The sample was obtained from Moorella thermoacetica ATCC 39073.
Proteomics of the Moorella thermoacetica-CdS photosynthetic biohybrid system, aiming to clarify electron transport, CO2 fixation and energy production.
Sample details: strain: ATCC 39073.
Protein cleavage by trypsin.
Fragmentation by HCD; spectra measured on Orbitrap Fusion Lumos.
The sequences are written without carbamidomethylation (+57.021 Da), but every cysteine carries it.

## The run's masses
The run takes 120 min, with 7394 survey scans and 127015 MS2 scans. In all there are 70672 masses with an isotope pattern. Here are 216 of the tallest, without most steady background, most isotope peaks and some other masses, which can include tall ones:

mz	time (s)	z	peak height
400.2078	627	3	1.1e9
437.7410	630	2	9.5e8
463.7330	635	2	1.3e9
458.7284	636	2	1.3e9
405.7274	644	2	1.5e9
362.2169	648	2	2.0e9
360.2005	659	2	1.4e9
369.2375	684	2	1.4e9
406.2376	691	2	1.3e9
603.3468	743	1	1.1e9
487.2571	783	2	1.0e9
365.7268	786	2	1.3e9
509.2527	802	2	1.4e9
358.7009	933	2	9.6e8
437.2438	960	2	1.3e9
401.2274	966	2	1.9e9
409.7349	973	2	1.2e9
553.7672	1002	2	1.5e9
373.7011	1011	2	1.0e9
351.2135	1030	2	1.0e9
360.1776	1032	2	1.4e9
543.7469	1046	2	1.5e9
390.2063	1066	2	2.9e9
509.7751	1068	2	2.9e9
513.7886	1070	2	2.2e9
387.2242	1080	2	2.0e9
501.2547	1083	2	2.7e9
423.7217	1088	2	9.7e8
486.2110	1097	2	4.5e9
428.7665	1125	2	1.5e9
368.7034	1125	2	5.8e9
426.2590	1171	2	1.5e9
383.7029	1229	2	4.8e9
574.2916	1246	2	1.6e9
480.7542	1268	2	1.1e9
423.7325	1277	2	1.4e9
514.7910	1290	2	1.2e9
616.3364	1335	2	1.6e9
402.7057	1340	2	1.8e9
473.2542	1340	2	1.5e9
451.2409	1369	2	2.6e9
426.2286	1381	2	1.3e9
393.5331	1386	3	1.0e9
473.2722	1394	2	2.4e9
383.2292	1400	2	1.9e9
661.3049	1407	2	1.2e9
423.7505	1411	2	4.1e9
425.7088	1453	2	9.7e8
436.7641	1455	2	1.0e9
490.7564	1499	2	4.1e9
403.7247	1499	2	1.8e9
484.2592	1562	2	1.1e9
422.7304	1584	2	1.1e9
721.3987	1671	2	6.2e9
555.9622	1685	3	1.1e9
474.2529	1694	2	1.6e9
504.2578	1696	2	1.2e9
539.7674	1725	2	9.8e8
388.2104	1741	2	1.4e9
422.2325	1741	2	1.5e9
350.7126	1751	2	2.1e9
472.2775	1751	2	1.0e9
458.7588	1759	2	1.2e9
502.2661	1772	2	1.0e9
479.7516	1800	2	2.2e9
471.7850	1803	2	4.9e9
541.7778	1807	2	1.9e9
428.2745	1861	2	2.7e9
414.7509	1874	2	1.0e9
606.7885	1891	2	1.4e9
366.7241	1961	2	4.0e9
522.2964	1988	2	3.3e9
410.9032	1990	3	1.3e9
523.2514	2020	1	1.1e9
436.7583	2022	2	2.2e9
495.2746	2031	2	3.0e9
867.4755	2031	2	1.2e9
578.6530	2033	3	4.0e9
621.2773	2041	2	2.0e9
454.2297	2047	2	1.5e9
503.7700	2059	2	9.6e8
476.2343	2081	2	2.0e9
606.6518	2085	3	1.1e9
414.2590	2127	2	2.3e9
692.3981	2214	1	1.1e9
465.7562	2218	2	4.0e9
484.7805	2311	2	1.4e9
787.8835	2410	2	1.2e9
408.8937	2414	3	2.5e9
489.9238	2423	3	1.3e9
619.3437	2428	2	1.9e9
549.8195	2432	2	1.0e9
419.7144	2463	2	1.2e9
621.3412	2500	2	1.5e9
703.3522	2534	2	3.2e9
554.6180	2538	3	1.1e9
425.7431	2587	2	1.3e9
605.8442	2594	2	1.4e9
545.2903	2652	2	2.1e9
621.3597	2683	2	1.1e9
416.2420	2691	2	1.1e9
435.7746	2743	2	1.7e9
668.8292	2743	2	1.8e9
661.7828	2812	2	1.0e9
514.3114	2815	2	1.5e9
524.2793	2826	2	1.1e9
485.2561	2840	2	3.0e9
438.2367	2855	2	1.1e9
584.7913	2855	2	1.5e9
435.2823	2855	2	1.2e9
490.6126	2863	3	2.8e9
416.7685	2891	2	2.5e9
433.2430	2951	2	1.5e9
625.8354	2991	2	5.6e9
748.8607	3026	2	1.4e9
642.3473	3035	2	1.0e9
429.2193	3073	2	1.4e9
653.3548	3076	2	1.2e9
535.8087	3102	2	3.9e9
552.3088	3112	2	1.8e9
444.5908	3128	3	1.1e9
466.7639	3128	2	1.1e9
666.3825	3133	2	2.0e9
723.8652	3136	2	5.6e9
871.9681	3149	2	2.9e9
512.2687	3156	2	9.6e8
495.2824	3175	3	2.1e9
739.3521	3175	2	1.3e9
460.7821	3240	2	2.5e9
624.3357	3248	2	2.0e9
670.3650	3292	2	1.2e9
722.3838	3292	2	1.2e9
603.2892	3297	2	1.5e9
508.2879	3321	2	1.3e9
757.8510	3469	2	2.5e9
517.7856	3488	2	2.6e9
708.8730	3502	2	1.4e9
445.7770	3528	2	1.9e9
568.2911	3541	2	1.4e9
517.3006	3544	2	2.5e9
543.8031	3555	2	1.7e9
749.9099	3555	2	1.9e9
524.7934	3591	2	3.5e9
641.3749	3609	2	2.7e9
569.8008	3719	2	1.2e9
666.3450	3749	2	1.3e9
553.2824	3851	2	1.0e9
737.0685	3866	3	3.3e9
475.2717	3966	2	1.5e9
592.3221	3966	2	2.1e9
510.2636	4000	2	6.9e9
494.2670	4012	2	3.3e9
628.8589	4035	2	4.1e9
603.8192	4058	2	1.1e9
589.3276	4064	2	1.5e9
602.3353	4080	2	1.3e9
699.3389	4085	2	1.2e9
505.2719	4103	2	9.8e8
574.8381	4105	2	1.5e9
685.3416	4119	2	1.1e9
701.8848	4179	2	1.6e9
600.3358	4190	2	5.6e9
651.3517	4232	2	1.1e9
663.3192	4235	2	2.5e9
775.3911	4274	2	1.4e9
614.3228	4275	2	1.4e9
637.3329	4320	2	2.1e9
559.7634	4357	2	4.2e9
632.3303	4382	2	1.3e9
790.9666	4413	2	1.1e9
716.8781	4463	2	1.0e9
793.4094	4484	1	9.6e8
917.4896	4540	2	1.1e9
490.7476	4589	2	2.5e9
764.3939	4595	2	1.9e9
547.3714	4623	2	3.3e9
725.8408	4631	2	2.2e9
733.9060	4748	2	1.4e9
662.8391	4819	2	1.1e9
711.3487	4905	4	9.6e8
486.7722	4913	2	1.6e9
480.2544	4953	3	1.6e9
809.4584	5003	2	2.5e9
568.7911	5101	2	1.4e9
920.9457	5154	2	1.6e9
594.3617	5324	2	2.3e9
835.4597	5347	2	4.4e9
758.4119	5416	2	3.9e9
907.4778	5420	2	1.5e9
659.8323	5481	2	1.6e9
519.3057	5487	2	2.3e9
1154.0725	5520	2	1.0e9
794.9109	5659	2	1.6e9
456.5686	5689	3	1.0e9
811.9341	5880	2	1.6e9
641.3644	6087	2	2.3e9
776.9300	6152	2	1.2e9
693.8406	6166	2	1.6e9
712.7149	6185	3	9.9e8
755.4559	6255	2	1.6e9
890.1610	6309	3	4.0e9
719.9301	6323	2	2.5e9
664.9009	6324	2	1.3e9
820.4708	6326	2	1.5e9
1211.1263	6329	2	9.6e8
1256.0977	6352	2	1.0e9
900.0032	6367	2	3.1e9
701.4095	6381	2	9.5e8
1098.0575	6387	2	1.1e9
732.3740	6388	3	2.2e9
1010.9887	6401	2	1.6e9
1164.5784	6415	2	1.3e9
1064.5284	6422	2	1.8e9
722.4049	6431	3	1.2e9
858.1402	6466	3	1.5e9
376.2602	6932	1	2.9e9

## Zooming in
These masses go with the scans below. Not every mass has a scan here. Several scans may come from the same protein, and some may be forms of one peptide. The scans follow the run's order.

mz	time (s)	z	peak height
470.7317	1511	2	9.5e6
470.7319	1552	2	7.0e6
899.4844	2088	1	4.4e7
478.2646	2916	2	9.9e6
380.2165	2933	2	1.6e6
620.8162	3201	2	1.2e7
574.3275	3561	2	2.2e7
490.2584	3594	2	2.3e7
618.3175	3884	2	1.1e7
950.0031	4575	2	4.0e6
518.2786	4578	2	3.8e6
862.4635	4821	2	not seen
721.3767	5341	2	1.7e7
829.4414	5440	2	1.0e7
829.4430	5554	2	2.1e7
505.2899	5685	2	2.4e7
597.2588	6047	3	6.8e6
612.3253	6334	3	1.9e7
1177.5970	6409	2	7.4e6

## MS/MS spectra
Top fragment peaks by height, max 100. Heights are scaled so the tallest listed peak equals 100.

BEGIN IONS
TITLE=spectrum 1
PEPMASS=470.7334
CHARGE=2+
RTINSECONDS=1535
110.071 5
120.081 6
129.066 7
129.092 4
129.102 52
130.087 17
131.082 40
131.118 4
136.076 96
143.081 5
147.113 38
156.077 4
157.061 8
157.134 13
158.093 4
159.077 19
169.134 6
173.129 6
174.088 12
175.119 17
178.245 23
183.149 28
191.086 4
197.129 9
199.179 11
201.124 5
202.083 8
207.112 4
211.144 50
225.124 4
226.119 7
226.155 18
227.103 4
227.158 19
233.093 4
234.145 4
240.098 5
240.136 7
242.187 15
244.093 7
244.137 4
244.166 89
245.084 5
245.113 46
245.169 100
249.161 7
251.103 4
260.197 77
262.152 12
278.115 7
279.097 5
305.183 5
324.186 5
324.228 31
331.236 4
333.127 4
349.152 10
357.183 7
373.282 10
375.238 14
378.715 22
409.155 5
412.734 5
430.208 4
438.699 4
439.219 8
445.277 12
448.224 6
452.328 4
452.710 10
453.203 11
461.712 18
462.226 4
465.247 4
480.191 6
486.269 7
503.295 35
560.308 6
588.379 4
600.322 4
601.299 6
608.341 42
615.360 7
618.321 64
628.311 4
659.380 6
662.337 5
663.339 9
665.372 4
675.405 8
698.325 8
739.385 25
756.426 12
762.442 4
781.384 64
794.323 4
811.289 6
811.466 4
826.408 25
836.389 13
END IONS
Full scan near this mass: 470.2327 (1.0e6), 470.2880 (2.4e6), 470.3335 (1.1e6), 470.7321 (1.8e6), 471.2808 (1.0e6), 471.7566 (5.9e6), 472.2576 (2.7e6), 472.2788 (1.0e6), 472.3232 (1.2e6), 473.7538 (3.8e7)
Marked peaks:
ion	m/z
y1+ +K	147.11
y2+ +I	260.20
y3+ +A	331.24
y4+ +N	445.28
y5+ +Y	608.34
y6+ +M	739.39
y7+ +S	826.41
b2+ +NS	202.08
b3+ +M	333.13
y1-H2O+	129.10
y1-NH3+	130.09
y2-H2O+	242.19
a2+	174.09
parent-NH3++	462.23
internal YNA	349.15
internal MYN	409.16
internal MYNA	480.19
imm. Y	136.08
Best hit: NSMYNAIK (prob. 99%)
From: Uncharacterized protein (Moth_1668, Q2RHW9)
Probably mixed in: SAYDQLSR (2+), giving b2+ 159.08, y1+ 175.12, y2+ 262.15, y3+ 375.24, y4+ 503.30, y5+ 618.32, y6+ 781.38

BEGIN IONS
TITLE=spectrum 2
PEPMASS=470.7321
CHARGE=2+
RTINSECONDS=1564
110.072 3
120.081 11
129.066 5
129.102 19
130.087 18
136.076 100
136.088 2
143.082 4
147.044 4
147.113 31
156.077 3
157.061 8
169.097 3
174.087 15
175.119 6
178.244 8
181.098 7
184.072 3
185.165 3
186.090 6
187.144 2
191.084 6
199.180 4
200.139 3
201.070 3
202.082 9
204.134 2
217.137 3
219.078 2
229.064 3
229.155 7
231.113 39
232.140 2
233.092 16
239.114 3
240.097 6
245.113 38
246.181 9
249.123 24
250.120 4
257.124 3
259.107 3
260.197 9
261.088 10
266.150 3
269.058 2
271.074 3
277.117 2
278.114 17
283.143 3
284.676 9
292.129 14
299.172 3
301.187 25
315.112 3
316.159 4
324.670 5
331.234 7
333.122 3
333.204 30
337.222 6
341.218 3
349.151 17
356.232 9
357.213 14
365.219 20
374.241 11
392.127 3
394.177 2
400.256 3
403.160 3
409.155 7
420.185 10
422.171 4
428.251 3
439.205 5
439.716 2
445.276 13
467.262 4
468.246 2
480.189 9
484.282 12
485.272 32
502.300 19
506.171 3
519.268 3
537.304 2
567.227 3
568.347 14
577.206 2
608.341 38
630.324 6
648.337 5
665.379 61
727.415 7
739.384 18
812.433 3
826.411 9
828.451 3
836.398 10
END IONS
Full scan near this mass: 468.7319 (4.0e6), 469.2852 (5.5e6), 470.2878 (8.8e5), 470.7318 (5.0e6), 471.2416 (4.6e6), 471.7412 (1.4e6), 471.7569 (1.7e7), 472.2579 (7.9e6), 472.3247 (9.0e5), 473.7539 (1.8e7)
The same precursor as scan 1 and at about the same time. Shared peaks include that scan's b3+, y1+, y2+, y3+, y4+, y5+, y6+ and y7+.
Marked peaks:
ion	m/z
y1+ +K	147.11
y2+ +I	260.20
y3+ +A	331.23
y4+ +N	445.28
y5+ +Y	608.34
y6+ +M	739.38
y7+ +S	826.41
b2+ +NS	202.08
b3+ +M	333.12
y1-H2O+	129.10
y1-NH3+	130.09
y4-NH3+	428.25
b2-H2O+	184.07
b3-H2O+	315.11
a2+	174.09
internal NAI	299.17
internal YNA	349.15
internal MYN	409.16
internal MYNA	480.19
imm. Y	136.08
Best hit: NSMYNAIK (prob. 99%)
From: Uncharacterized protein (Moth_1668, Q2RHW9)

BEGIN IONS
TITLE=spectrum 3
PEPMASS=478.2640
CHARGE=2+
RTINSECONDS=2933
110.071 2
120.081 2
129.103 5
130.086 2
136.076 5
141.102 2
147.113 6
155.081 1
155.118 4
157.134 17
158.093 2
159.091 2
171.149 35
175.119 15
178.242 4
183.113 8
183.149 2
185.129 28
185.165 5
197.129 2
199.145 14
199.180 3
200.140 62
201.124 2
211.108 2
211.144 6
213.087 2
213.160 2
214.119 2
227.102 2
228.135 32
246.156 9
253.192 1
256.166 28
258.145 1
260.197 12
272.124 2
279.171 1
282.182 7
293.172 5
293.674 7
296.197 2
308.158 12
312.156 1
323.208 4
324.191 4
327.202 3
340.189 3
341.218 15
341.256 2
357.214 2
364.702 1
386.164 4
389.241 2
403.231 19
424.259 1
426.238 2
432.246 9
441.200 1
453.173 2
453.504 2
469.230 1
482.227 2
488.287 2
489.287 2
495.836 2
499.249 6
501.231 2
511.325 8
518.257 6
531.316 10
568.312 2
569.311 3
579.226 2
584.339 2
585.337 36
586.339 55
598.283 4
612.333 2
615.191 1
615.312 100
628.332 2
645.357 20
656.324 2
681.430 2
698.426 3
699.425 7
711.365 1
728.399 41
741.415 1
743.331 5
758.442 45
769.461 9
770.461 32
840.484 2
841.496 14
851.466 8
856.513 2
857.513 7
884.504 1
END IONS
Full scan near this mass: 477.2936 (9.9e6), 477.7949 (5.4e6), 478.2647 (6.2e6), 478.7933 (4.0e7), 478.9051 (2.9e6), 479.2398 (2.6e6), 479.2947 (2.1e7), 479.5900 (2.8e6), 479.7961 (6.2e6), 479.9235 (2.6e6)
Marked peaks:
ion	m/z
y1+ +R	175.12
y3+ +VE	403.23
y4+ +D	518.26
y5+ +P	615.31
y5++	308.16
y6+ +L	728.40
y6++	364.70
b2+ +NL	228.14
b3+ +L	341.22
y1-NH3+	158.09
y4-NH3+	501.23
y5-NH3+	598.28
y6-NH3+	711.37
b2-NH3+	211.11
b3-H2O+	323.21
b3-NH3+	324.19
a2+	200.14
internal PDV	312.16
internal PDVE	441.20
Best hit: NLLPDVER (prob. 85%); or another sequence or form (prob. 15%)
From: Uncharacterized protein (Moth_1668, Q2RHW9)
Probably mixed in: VVINVGDIK (2+), giving y1+ 147.11, b2+ 199.15, y2+ 260.20, y4+ 432.25, y5+ 531.32, y6+ 645.36, y7+ 758.44, y8+ 857.51

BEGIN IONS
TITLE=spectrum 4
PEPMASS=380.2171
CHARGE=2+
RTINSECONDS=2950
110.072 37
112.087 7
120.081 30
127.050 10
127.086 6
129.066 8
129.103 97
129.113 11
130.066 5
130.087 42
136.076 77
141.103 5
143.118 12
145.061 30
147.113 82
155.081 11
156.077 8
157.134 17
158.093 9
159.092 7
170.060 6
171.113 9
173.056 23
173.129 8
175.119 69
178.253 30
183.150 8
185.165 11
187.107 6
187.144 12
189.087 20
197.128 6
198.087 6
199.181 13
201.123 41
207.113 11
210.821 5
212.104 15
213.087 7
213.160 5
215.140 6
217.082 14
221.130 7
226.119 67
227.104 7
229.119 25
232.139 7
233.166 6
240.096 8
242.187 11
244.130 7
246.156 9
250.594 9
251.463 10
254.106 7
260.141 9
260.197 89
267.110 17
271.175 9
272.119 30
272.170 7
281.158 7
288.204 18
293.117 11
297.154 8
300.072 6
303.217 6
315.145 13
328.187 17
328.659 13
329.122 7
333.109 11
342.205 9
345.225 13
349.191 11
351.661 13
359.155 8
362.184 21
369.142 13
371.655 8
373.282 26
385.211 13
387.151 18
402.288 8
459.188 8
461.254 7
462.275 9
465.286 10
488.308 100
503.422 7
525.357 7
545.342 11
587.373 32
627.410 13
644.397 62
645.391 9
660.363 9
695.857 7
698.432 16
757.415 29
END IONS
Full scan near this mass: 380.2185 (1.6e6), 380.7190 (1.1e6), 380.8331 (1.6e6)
Marked peaks:
ion	m/z
y1+ +K	147.11
y2+ +L	260.20
y3+ +I	373.28
y4+ +D	488.31
y5+ +V	587.37
y6+ +G	644.40
b2+ +N[Deamidated]G	173.06
b3+ +V	272.12
b4+ +D	387.15
y1-H2O+	129.10
y1-NH3+	130.09
y2-H2O+	242.19
b4-H2O+	369.14
a2+	145.06
a3+	244.13
a4+	359.16
internal VDI	328.19
internal DIL	342.21
internal GVDI	385.21
Best hit: N[Deamidated]GVDILK (prob. 99%)
From: Uncharacterized protein (Moth_1668, Q2RHW9)

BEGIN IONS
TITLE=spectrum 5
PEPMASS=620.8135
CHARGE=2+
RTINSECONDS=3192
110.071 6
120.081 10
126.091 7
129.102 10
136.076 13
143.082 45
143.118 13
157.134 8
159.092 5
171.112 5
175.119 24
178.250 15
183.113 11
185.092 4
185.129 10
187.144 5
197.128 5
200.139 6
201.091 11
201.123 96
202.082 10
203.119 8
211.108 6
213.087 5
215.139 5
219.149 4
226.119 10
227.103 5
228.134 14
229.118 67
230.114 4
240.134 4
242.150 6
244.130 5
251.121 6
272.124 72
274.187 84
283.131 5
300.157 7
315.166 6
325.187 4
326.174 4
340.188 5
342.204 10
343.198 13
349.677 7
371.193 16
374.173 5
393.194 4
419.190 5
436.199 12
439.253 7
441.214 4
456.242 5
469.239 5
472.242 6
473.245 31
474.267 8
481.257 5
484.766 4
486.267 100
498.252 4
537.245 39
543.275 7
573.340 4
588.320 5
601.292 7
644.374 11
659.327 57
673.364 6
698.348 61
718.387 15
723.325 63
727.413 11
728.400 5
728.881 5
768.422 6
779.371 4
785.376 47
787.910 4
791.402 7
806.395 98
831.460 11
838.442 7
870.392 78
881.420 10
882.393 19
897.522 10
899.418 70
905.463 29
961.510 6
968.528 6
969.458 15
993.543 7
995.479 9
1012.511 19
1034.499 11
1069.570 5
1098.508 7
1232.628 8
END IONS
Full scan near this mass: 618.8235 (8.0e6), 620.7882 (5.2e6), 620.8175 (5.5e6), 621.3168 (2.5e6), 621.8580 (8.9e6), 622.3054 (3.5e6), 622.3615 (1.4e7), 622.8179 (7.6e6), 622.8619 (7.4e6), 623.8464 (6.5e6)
Marked peaks:
ion	m/z
y1+ +R	175.12
y2+ +V	274.19
y4+ +PD	486.27
y5+ +D	601.29
y6+ +P	698.35
y6++	349.68
y7+ +S	785.38
y7++	393.19
y8+ +N	899.42
y9+ +L	1012.51
b2+ +DL	229.12
b3+ +L	342.20
b4+ +N	456.24
b5+ +S	543.28
y4-NH3+	469.24
y8-H2O+	881.42
y8-NH3+	882.39
y8-H2O++	441.21
y9-NH3+	995.48
y9-NH3++	498.25
b2-H2O+	211.11
a2+	201.12
internal LNS	315.17
Best hit: DLLNSPDPDVR (prob. 99%)
From: Uncharacterized protein (Moth_1668, Q2RHW9)
Probably mixed in: AAEVFWTNM[Oxidation]R (2+), giving b2+ 143.08, b3+ 272.12, b4+ 371.19, y3+ 436.20, y4+ 537.25, y5+ 723.33, y6+ 870.39, y7+ 969.46, y8+ 1098.51

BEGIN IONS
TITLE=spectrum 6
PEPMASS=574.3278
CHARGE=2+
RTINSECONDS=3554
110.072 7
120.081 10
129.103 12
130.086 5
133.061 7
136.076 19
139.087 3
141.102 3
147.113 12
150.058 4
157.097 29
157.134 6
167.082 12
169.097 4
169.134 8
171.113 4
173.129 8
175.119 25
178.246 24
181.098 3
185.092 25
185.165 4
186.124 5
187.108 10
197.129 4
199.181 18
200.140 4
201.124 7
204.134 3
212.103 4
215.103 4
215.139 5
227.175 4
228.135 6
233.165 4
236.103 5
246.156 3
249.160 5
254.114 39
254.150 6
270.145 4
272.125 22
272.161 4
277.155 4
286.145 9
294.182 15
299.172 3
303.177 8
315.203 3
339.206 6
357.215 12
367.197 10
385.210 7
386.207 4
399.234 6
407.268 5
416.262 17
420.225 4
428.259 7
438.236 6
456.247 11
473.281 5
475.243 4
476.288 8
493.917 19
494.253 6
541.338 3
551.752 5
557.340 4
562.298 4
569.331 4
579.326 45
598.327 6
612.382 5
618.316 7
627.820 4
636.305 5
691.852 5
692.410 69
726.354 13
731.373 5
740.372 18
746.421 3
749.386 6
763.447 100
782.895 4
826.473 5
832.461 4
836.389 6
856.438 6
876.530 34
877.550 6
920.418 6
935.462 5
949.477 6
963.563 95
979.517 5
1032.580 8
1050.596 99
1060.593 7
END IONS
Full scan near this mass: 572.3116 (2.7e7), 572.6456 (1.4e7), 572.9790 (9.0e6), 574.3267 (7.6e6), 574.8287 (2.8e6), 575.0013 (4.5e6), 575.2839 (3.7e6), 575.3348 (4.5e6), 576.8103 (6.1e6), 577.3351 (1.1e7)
Marked peaks:
ion	m/z
y1+ +R	175.12
y2+ +Q	303.18
y3+ +I	416.26
y4+ +Y	579.33
y5+ +L	692.41
y6+ +A	763.45
y7+ +L	876.53
y8+ +S	963.56
y9+ +S	1050.60
b2+ +PS	185.09
b3+ +S	272.13
b4+ +L	385.21
b5+ +A	456.25
b6+ +L	569.33
y3-NH3+	399.23
y4-NH3+	562.30
y6-NH3+	746.42
y8-H2O++	473.28
y9-H2O+	1032.58
b2-H2O+	167.08
b3-H2O+	254.11
b4-H2O+	367.20
b5-H2O+	438.24
a2+	157.10
a4+	357.22
a6+	541.34
internal SL-CO	173.13
internal SL	201.12
internal LY-CO	249.16
internal SLA-H2O	254.15
internal SLA	272.16
internal LY	277.16
imm. Y	136.08
Best hit: PSSLALYIQR (prob. 99%)
From: Uncharacterized protein (Moth_1668, Q2RHW9)

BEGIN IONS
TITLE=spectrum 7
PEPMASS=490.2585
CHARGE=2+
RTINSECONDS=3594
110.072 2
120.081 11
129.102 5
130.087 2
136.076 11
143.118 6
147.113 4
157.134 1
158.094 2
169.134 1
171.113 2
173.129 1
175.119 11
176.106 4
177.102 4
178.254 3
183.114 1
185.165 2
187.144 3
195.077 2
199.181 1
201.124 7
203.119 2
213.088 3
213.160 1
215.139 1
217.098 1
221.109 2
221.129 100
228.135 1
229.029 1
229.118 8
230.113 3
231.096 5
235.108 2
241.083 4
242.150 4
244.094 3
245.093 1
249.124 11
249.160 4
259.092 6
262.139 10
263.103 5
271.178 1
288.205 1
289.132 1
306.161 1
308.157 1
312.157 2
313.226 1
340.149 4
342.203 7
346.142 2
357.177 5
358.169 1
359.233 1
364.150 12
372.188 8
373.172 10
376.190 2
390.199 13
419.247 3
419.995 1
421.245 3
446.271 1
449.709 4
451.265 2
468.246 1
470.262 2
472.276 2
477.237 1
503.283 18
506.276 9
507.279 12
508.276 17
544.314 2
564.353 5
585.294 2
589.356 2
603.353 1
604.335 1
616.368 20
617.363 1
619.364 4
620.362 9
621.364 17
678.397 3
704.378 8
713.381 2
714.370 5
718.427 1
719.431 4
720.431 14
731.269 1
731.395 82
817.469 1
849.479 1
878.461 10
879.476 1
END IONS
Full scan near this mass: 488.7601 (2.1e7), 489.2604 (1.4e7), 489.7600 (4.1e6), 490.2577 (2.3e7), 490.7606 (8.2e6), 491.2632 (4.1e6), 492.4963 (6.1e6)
Marked peaks:
ion	m/z
y1+ +K	147.11
y2+ +D	262.14
y3+ +Q	390.20
y4+ +L	503.28
y5+ +L	616.37
y6+ +D	731.40
y7+ +F	878.46
b2+ +TF	249.12
b3+ +D	364.15
b4+ +L	477.24
y1-H2O+	129.10
y1-NH3+	130.09
y3-H2O+	372.19
y3-NH3+	373.17
y6-H2O+	713.38
y6-NH3+	714.37
b3-H2O+	346.14
a2+	221.13
internal DL-CO	201.12
internal DL	229.12
internal FD-CO	235.11
internal LQ	242.15
internal QD	244.09
internal FD	263.10
internal DLL	342.20
internal LQD	357.18
internal FDL	376.19
internal DLLQ	470.26
imm. F	120.08
Best hit: TFDLLQDK (prob. 99%)
From: Uncharacterized protein (Moth_1668, Q2RHW9)

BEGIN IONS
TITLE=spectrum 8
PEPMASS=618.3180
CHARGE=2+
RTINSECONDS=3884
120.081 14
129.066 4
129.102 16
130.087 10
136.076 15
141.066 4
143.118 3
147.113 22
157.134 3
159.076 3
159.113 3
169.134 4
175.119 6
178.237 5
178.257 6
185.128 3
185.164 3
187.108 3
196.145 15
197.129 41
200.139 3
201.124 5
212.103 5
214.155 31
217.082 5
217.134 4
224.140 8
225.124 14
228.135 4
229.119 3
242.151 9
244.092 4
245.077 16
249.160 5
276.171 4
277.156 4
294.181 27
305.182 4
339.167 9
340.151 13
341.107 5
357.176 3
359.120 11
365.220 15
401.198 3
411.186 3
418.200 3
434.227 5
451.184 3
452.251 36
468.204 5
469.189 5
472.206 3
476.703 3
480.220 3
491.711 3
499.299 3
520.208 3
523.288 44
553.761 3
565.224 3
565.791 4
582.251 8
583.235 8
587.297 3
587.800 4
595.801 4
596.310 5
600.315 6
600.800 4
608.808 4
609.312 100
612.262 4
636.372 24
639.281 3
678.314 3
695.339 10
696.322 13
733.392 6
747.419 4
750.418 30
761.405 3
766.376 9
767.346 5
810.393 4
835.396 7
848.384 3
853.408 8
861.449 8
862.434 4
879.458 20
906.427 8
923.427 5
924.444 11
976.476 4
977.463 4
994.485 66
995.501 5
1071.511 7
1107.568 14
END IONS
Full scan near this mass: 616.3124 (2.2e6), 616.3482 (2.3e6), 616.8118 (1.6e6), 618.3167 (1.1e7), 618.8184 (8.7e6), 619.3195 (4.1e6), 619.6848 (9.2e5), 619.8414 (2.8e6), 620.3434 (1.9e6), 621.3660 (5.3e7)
Marked peaks:
ion	m/z
y1+ +K	147.11
y2+ +F	294.18
y3+ +A	365.22
y4+ +S	452.25
y5+ +A	523.29
y6+ +L	636.37
y7+ +N	750.42
y8+ +E	879.46
y9+ +D	994.49
y10+ +L	1107.57
b2+ +QL	242.15
b3+ +D	357.18
y1-H2O+	129.10
y1-NH3+	130.09
y2-H2O+	276.17
y2-NH3+	277.16
y7-NH3+	733.39
y8-H2O+	861.45
y8-NH3+	862.43
y9-H2O+	976.48
y9-NH3+	977.46
b2-H2O+	224.14
b2-NH3+	225.12
b3-H2O+	339.17
b3-NH3+	340.15
b4-H2O+	468.20
b4-NH3+	469.19
b5-H2O+	582.25
b5-NH3+	583.24
b6-H2O+	695.34
b6-NH3+	696.32
b7-H2O+	766.38
b8-H2O+	853.41
b9-H2O+	924.44
b10-H2O+	1071.51
a2+	214.16
parent-H2O++	609.31
internal AS-H2O	141.07
internal LA-CO	157.13
internal AS	159.08
internal LA	185.13
internal NL-CO	200.14
internal LD-CO	201.12
internal DE-CO	217.08
internal NL	228.14
internal LD	229.12
internal EN	244.09
internal DE	245.08
internal DEN-H2O	341.11
internal DEN	359.12
internal LDEN	472.21
imm. F	120.08
Best hit: QLDENLASAFK (prob. 99%)
From: Uncharacterized protein (Moth_1668, Q2RHW9)

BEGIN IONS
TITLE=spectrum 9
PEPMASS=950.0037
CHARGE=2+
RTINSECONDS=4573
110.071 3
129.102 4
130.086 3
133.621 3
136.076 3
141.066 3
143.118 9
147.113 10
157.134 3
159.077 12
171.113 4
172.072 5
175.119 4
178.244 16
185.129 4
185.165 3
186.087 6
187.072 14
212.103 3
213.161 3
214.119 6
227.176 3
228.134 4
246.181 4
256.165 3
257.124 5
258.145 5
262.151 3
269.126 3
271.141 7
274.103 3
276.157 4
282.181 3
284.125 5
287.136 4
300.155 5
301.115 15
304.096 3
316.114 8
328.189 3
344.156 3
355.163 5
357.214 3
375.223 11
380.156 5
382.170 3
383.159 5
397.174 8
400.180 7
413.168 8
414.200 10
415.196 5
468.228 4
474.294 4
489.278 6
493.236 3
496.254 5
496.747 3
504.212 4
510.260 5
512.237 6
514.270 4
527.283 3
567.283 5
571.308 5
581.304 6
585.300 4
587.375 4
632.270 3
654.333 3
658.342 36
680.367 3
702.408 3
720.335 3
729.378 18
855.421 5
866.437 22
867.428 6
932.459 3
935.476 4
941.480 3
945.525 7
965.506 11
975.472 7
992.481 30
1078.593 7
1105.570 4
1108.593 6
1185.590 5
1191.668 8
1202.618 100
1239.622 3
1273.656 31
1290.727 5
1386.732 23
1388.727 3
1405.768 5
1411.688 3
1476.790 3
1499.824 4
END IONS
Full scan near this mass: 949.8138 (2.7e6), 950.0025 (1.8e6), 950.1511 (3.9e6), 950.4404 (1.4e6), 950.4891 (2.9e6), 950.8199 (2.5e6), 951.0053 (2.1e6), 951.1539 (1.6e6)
Marked peaks:
ion	m/z
y1+ +R	175.12
y2+ +S	262.15
y4+ +QV	489.28
y8+	992.48
y8++	496.75
y9+ +I	1105.57
y10+ +P	1202.62
y11+ +A	1273.66
y12+ +L	1386.73
y13+ +I	1499.82
b2+ +VN	214.12
b3+ +G	271.14
b4+ +E	400.18
y10-NH3+	1185.59
b4-H2O+	382.17
b4-NH3+	383.16
b7-NH3+	680.37
internal LAP	282.18
internal GEI	300.16
internal NGE	301.12
internal NGEI	414.20
internal PNYE	504.21
internal PIPNY	585.30
internal PNYEQ	632.27
imm. Y	136.08
Best hit: VNGEILAPIPNYEQVSR (prob. 99%)
From: Uncharacterized protein (Moth_1668, Q2RHW9)
Probably mixed in: GEEATGDMYGSVDLVVEK (2+), giving y1+ 147.11, b2+ 187.07, y2+ 276.16, b3+ 316.11, y3+ 375.22, y4+ 474.29, y5+ 587.38, y6+ 702.41, y9+ 945.53, y10+ 1108.59, y11+ 1239.62

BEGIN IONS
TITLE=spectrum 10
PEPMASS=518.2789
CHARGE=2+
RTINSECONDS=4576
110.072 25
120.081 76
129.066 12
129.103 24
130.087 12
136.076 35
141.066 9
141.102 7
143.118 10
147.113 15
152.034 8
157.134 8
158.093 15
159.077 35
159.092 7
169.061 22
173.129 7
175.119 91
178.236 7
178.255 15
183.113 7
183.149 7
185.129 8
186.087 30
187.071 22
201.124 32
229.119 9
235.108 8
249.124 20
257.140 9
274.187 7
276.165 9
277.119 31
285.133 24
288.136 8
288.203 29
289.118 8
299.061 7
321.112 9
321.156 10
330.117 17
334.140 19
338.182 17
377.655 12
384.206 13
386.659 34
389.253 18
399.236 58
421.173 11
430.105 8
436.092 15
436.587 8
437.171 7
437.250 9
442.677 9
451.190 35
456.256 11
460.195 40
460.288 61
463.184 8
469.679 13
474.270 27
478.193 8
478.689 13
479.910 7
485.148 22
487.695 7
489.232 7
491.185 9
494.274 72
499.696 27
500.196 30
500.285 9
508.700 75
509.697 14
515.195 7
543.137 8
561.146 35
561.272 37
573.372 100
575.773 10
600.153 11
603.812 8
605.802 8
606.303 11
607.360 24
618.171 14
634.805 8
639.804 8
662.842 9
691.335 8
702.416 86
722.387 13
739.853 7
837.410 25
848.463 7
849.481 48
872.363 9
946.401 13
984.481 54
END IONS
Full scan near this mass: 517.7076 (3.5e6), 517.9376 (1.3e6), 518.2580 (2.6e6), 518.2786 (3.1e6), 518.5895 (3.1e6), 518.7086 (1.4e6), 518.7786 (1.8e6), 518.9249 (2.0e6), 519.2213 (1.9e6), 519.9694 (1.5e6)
Marked peaks:
ion	m/z
y1+ +R	175.12
y2+ +T	276.17
y3+ +L	389.25
y4+ +A	460.29
y5+ +L	573.37
y6+ +E	702.42
y7+ +F	849.48
b2+ +DA	187.07
b3+ +F	334.14
b4+ +E	463.18
y1-NH3+	158.09
b2-H2O+	169.06
a2+	159.08
imm. F	120.08
Best hit: DAFELALTR (prob. 99%)
From: Peptidase C26 (Moth_2164, Q2RGI6)
Probably mixed in: GQVFHFDDLGVYR (3+), giving b2+ 186.09, y2+ 338.18, y3+ 437.25, y4+ 494.27, y5+ 607.36, y6+ 722.39, y7+ 837.41, b8+ 946.40, y8+ 984.48

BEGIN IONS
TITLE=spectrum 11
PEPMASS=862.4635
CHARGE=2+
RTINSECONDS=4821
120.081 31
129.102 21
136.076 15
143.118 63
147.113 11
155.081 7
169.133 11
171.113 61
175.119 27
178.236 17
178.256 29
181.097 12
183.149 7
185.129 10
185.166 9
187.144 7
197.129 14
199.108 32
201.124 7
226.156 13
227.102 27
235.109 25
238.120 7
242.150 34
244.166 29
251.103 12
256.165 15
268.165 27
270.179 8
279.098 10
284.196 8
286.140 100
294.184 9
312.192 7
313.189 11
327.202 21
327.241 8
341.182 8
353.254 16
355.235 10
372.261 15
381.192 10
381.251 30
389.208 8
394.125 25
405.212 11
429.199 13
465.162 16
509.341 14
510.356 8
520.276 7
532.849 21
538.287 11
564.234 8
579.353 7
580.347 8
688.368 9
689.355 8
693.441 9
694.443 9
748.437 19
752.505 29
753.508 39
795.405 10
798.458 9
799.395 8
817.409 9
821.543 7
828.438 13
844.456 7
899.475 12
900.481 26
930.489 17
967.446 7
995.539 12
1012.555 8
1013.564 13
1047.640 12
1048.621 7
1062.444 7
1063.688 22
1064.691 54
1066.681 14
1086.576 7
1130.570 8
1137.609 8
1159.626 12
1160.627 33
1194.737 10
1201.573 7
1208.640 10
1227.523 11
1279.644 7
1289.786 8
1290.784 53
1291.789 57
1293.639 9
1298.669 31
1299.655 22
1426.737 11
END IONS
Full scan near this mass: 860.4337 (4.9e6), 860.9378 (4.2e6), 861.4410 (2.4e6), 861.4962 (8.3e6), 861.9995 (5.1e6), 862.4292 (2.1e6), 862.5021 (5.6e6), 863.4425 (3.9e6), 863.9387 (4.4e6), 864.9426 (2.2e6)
Marked peaks:
ion	m/z
y1+ +K	147.11
y4+ +GQG	389.21
y7+ +GIE	688.37
y8+ +E	817.41
y9+ +I	930.49
y11+ +GV	1086.58
y13+ +PD	1298.67
b2+ +VA	171.11
b3+ +A	242.15
b4+ +L	355.24
y1-H2O+	129.10
y8-H2O+	799.40
a2+	143.12
a4+	327.24
Best hit: VAALAPDGVIEGIEGQGK (prob. 98%)
From: Peptidase C26 (Moth_2164, Q2RGI6)

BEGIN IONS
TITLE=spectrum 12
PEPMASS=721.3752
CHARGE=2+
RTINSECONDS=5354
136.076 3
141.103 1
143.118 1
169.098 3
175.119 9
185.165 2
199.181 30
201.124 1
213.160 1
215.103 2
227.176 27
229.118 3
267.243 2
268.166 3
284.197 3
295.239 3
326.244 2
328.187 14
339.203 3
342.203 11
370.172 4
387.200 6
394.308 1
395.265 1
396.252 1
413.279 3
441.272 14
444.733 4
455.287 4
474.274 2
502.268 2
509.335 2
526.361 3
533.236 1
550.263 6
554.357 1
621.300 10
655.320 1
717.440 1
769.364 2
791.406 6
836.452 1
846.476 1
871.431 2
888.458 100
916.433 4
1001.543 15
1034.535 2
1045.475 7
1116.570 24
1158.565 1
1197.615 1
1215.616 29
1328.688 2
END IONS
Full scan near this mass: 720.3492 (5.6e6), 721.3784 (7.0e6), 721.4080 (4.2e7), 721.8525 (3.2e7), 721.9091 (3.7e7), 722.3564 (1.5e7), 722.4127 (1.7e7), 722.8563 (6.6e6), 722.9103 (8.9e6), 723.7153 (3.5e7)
Marked peaks:
ion	m/z
y1+ +R	175.12
y5+	655.32
y6+ +N	769.36
y7+ +F	916.43
y8+ +E	1045.48
y9+ +I	1158.57
b2+ +II	227.18
b3+ +G	284.20
a2+	199.18
imm. Y	136.08
Best hit: IIGIEFNYYGPR (prob. 99%)
From: Uncharacterized protein (Moth_1668, Q2RHW9)

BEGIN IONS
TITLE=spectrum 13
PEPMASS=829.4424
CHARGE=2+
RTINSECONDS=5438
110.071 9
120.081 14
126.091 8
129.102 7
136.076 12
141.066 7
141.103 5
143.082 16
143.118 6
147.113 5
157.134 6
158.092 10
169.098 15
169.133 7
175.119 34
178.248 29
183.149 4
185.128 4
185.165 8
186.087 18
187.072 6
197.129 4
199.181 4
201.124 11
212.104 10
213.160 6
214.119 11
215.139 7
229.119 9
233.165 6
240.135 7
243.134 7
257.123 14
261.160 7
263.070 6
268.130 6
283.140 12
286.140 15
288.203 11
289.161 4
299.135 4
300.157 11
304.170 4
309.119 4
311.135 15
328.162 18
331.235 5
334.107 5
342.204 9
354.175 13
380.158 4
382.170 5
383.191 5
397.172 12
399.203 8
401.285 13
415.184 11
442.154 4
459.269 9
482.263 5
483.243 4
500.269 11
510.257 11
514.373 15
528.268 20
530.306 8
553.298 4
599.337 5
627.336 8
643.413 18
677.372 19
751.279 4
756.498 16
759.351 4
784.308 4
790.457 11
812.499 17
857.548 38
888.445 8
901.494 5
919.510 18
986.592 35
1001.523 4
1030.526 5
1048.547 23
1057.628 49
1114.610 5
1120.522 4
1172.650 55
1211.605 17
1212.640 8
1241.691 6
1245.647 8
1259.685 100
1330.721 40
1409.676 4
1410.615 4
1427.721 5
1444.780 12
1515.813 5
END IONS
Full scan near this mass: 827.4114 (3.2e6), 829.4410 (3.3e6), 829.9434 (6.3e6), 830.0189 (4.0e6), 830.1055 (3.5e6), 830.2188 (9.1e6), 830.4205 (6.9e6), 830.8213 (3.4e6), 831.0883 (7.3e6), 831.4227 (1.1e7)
Marked peaks:
ion	m/z
y1+ +R	175.12
y2+ +L	288.20
y3+ +L	401.29
y4+ +I	514.37
y5+ +E	643.41
y6+ +I	756.50
y7+ +T	857.55
y8+ +E	986.59
y9+ +A	1057.63
y10+ +D	1172.65
y11+ +S	1259.69
y12+ +A	1330.72
y13+ +N	1444.78
y14+ +A	1515.81
b2+ +AA	143.08
b3+ +A	214.12
b4+ +N	328.16
b5+ +A	399.20
y1-NH3+	158.09
y11-H2O+	1241.69
y13-NH3+	1427.72
b4-NH3+	311.14
b5-NH3+	382.17
b9-NH3+	784.31
internal AN	186.09
internal DA	187.07
internal TI-H2O	197.13
internal TI	215.14
internal IE	243.13
internal AAN	257.12
Best hit: AAANASDAETIEILLR (prob. 99%)
From: Uncharacterized protein (Moth_1668, Q2RHW9)

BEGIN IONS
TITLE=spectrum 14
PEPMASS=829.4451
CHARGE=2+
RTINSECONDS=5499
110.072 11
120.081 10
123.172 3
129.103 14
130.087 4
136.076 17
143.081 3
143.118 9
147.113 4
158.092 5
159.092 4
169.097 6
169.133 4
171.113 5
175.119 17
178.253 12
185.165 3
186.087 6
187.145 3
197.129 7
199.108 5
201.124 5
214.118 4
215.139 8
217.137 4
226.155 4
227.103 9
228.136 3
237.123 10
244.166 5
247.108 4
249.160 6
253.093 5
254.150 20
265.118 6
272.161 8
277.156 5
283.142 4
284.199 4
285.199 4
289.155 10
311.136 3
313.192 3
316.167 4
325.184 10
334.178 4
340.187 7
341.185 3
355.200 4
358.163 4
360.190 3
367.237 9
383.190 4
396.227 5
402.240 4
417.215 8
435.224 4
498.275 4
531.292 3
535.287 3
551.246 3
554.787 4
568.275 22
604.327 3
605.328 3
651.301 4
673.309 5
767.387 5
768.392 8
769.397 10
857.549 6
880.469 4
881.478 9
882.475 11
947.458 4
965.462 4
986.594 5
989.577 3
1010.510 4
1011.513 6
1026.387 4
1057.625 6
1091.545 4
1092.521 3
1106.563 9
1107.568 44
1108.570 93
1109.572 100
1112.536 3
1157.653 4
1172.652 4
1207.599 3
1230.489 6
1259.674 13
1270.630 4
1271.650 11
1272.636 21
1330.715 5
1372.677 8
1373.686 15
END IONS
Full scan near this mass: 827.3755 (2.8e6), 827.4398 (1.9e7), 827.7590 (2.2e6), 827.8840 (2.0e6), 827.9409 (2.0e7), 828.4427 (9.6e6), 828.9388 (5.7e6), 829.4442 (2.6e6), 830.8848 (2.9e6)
Same precursor as scan 13. Shared peaks include scan 13's b3+, y1+, y7+, y8+, y9+, y10+, y11+ and y12+.
Marked peaks:
ion	m/z
y1+ +R	175.12
y7+	857.55
y8+ +E	986.59
y9+ +A	1057.63
y10+ +D	1172.65
y11+ +S	1259.67
y12+ +A	1330.72
b2+ +AA	143.08
b3+ +A	214.12
y1-NH3+	158.09
b4-NH3+	311.14
Best hit: AAANASDAETIEILLR (prob. 90%)
From: Uncharacterized protein (Moth_1668, Q2RHW9)

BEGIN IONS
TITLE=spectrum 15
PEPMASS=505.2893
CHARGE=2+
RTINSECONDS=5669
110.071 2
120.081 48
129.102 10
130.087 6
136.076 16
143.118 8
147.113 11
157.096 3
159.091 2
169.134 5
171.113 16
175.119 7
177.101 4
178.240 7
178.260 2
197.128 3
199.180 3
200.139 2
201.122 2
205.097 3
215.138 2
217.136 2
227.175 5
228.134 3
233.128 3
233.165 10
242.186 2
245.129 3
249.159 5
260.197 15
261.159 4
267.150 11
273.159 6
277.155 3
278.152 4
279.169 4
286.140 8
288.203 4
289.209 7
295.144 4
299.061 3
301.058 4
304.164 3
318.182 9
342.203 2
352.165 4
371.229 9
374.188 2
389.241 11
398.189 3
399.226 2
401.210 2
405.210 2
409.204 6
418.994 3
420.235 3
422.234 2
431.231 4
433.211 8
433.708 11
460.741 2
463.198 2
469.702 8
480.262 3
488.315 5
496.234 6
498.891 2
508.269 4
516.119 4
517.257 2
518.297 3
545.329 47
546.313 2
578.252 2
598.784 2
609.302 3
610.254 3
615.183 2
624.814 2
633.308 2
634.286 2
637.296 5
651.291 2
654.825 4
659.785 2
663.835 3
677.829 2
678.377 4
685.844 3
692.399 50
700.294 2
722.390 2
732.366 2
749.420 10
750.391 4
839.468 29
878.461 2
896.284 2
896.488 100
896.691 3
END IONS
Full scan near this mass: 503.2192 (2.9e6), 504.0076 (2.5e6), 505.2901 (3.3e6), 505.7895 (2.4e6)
Marked peaks:
ion	m/z
y1+ +K	147.11
y2+ +L	260.20
y3+ +E	389.24
y5+ +GV	545.33
y6+ +F	692.40
y7+ +F	839.47
y7++	420.24
y8+ +G	896.49
b2+ +IG	171.11
b3+ +F	318.18
y1-H2O+	129.10
y1-NH3+	130.09
y2-H2O+	242.19
y3-H2O+	371.23
b7-H2O+	732.37
a2+	143.12
internal GV	157.10
internal GF-CO	177.10
internal GF	205.10
internal FF-CO	267.15
internal GVE	286.14
internal FF	295.14
internal FGV	304.16
internal VEL	342.20
internal GFF	352.17
internal GVEL	399.23
internal FGVE	433.21
imm. F	120.08
Best hit: IGFFGVELK (prob. 99%)
From: Uncharacterized protein (Moth_1668, Q2RHW9)

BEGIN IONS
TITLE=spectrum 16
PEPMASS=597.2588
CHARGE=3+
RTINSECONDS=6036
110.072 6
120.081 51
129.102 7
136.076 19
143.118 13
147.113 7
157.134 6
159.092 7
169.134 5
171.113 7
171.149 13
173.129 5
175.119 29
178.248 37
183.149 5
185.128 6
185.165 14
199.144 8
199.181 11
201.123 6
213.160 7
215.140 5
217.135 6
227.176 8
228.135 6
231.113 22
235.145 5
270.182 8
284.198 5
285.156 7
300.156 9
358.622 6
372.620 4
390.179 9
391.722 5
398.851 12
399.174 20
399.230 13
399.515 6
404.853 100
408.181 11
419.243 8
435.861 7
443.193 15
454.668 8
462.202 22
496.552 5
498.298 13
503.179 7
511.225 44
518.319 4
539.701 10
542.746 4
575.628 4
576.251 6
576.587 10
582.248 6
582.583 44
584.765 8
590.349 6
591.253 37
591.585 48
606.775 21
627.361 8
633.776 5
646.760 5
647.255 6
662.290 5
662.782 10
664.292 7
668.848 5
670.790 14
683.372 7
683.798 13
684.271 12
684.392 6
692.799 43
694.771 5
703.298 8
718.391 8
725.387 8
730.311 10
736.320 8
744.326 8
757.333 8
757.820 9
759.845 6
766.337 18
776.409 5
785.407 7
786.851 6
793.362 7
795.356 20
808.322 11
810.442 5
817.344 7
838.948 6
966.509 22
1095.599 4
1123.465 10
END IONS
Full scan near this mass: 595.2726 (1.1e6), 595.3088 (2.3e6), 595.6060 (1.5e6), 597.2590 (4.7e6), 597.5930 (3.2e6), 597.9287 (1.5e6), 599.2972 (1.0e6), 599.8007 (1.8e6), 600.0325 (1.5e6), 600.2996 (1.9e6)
Marked peaks: -
Best hit: no peptide assigned

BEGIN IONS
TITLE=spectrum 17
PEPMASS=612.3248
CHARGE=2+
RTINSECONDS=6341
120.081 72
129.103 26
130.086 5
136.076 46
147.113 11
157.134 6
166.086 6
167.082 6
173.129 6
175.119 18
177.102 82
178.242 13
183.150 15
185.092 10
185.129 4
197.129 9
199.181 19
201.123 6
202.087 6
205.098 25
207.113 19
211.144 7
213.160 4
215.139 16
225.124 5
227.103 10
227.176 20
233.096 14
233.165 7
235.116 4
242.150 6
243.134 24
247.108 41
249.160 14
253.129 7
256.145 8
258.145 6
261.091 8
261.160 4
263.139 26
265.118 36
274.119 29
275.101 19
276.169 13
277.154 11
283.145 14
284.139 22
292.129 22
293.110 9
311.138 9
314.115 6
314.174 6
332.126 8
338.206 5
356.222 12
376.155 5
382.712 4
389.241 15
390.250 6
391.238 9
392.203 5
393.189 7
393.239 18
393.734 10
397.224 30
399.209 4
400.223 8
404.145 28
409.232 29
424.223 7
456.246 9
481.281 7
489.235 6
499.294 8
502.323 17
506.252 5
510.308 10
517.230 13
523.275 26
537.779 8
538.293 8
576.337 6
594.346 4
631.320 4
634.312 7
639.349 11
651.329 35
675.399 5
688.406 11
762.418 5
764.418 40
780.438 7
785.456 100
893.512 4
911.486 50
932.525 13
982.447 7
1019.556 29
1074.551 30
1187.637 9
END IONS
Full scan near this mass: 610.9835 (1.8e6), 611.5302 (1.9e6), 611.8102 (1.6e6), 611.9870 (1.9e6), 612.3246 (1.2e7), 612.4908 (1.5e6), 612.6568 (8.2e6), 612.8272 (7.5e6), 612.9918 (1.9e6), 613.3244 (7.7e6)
Marked peaks:
ion	m/z
y1+ +K	147.11
y3+ +LE	389.24
y4+ +L	502.32
y5+ +W	688.41
y6+ +P	785.46
y7+ +F	932.53
y8+ +S	1019.56
b2+ +GF	205.10
b3+ +S	292.13
y1-H2O+	129.10
y1-NH3+	130.09
y2-H2O+	258.15
b3-H2O+	274.12
a2+	177.10
internal LLE-H2O	338.21
internal LLE	356.22
internal PWL	397.22
internal PWLL	510.31
internal PWLLE	639.35
imm. F	120.08
Best hit: GFSFPWLLEK (prob. 99%)
From: Uncharacterized protein (Moth_1668, Q2RHW9)
Probably mixed in: EYELLLYFLQNPHR (3+), giving y1+ 175.12, y3+ 409.23, y4+ 523.28, y5+ 651.33, y6+ 764.42, y7+ 911.49, y8+ 1074.55, y9+ 1187.64

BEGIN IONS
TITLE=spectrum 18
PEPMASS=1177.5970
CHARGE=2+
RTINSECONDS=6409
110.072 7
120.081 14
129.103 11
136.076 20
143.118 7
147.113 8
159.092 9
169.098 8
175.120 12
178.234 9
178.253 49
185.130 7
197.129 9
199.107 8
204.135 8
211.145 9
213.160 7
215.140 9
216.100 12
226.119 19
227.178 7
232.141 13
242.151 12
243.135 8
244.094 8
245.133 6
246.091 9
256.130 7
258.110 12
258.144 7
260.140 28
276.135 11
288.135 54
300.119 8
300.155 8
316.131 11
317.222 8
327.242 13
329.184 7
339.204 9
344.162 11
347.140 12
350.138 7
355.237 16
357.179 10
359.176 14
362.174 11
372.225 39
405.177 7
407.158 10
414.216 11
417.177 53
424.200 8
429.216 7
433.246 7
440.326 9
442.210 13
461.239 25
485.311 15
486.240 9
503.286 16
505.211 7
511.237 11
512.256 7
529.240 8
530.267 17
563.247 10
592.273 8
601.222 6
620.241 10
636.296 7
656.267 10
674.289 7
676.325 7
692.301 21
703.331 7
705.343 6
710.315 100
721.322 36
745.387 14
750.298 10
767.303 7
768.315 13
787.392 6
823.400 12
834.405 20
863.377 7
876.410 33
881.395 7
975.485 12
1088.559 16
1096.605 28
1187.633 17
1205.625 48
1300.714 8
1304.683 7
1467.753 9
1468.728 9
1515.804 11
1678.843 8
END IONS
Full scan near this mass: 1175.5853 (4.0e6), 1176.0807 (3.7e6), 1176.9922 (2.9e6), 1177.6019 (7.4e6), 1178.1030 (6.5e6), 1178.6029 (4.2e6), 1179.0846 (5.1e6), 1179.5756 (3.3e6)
Marked peaks:
ion	m/z
y2+ +KG	204.14
y3+ +L	317.22
y5+ +GE	503.29
y7+ +SD	705.34
y9+ +GN	876.41
y10+ +V	975.49
y11+ +L	1088.56
y12+ +V	1187.63
y13+ +L	1300.71
y15+ +SQ	1515.80
y16+ +Y	1678.84
b5+	563.25
b6+ +L	676.33
b3-H2O+	288.14
b4-NH3+	417.18
internal GEL	300.16
internal SQL	329.18
internal FQE	405.18
imm. F	120.08
imm. Y	136.08
Best hit: SAFQELYSQLVLVGNSDGELKG (prob. 99%)
From: Uncharacterized protein (Moth_1668, Q2RHW9)
Probably mixed in: TWEILNEYVPTYVMELPQK (2+), giving y1+ 147.11, y3+ 372.23, y4+ 485.31, y10+ 1205.63, y12+ 1467.75

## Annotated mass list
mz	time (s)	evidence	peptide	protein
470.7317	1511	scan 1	NSMYNAIK	Uncharacterized protein (Q2RHW9)
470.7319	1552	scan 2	NSMYNAIK	Uncharacterized protein (Q2RHW9)
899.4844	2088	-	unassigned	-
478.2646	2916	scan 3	NLLPDVER	Uncharacterized protein (Q2RHW9)
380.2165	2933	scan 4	N[Deamidated]GVDILK	Uncharacterized protein (Q2RHW9)
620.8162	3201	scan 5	DLLNSPDPDVR	Uncharacterized protein (Q2RHW9)
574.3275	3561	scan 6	PSSLALYIQR	Uncharacterized protein (Q2RHW9)
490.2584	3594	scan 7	TFDLLQDK	Uncharacterized protein (Q2RHW9)
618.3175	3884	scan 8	QLDENLASAFK	Uncharacterized protein (Q2RHW9)
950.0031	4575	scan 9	VNGEILAPIPNYEQVSR	Uncharacterized protein (Q2RHW9)
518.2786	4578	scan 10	DAFELALTR	Peptidase C26 (Q2RGI6)
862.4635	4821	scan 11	VAALAPDGVIEGIEGQGK	Peptidase C26 (Q2RGI6)
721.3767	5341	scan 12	IIGIEFNYYGPR	Uncharacterized protein (Q2RHW9)
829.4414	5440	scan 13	AAANASDAETIEILLR	Uncharacterized protein (Q2RHW9)
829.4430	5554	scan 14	AAANASDAETIEILLR	Uncharacterized protein (Q2RHW9)
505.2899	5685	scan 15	IGFFGVELK	Uncharacterized protein (Q2RHW9)
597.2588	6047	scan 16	unassigned	-
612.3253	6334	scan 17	GFSFPWLLEK	Uncharacterized protein (Q2RHW9)
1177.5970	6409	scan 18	SAFQELYSQLVLVGNSDGELKG	Uncharacterized protein (Q2RHW9)

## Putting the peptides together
- Scans 1, 2, 3, 4, 5, 6, 7, 8, 9, 12, 13, 14, 15, 17 and 18: 13 peptides of Uncharacterized protein (Moth_1668, Q2RHW9). These scans cover residues 8-16, 18-34, 82-89, 118-139, 178-211, 219-228, 231-241, 261-268 and 288-317 of its 317 residues.
- Scans 10 and 11: 2 peptides of Peptidase C26 (Moth_2164, Q2RGI6). These scans cover residues 86-94 and 183-200 of its 233 residues.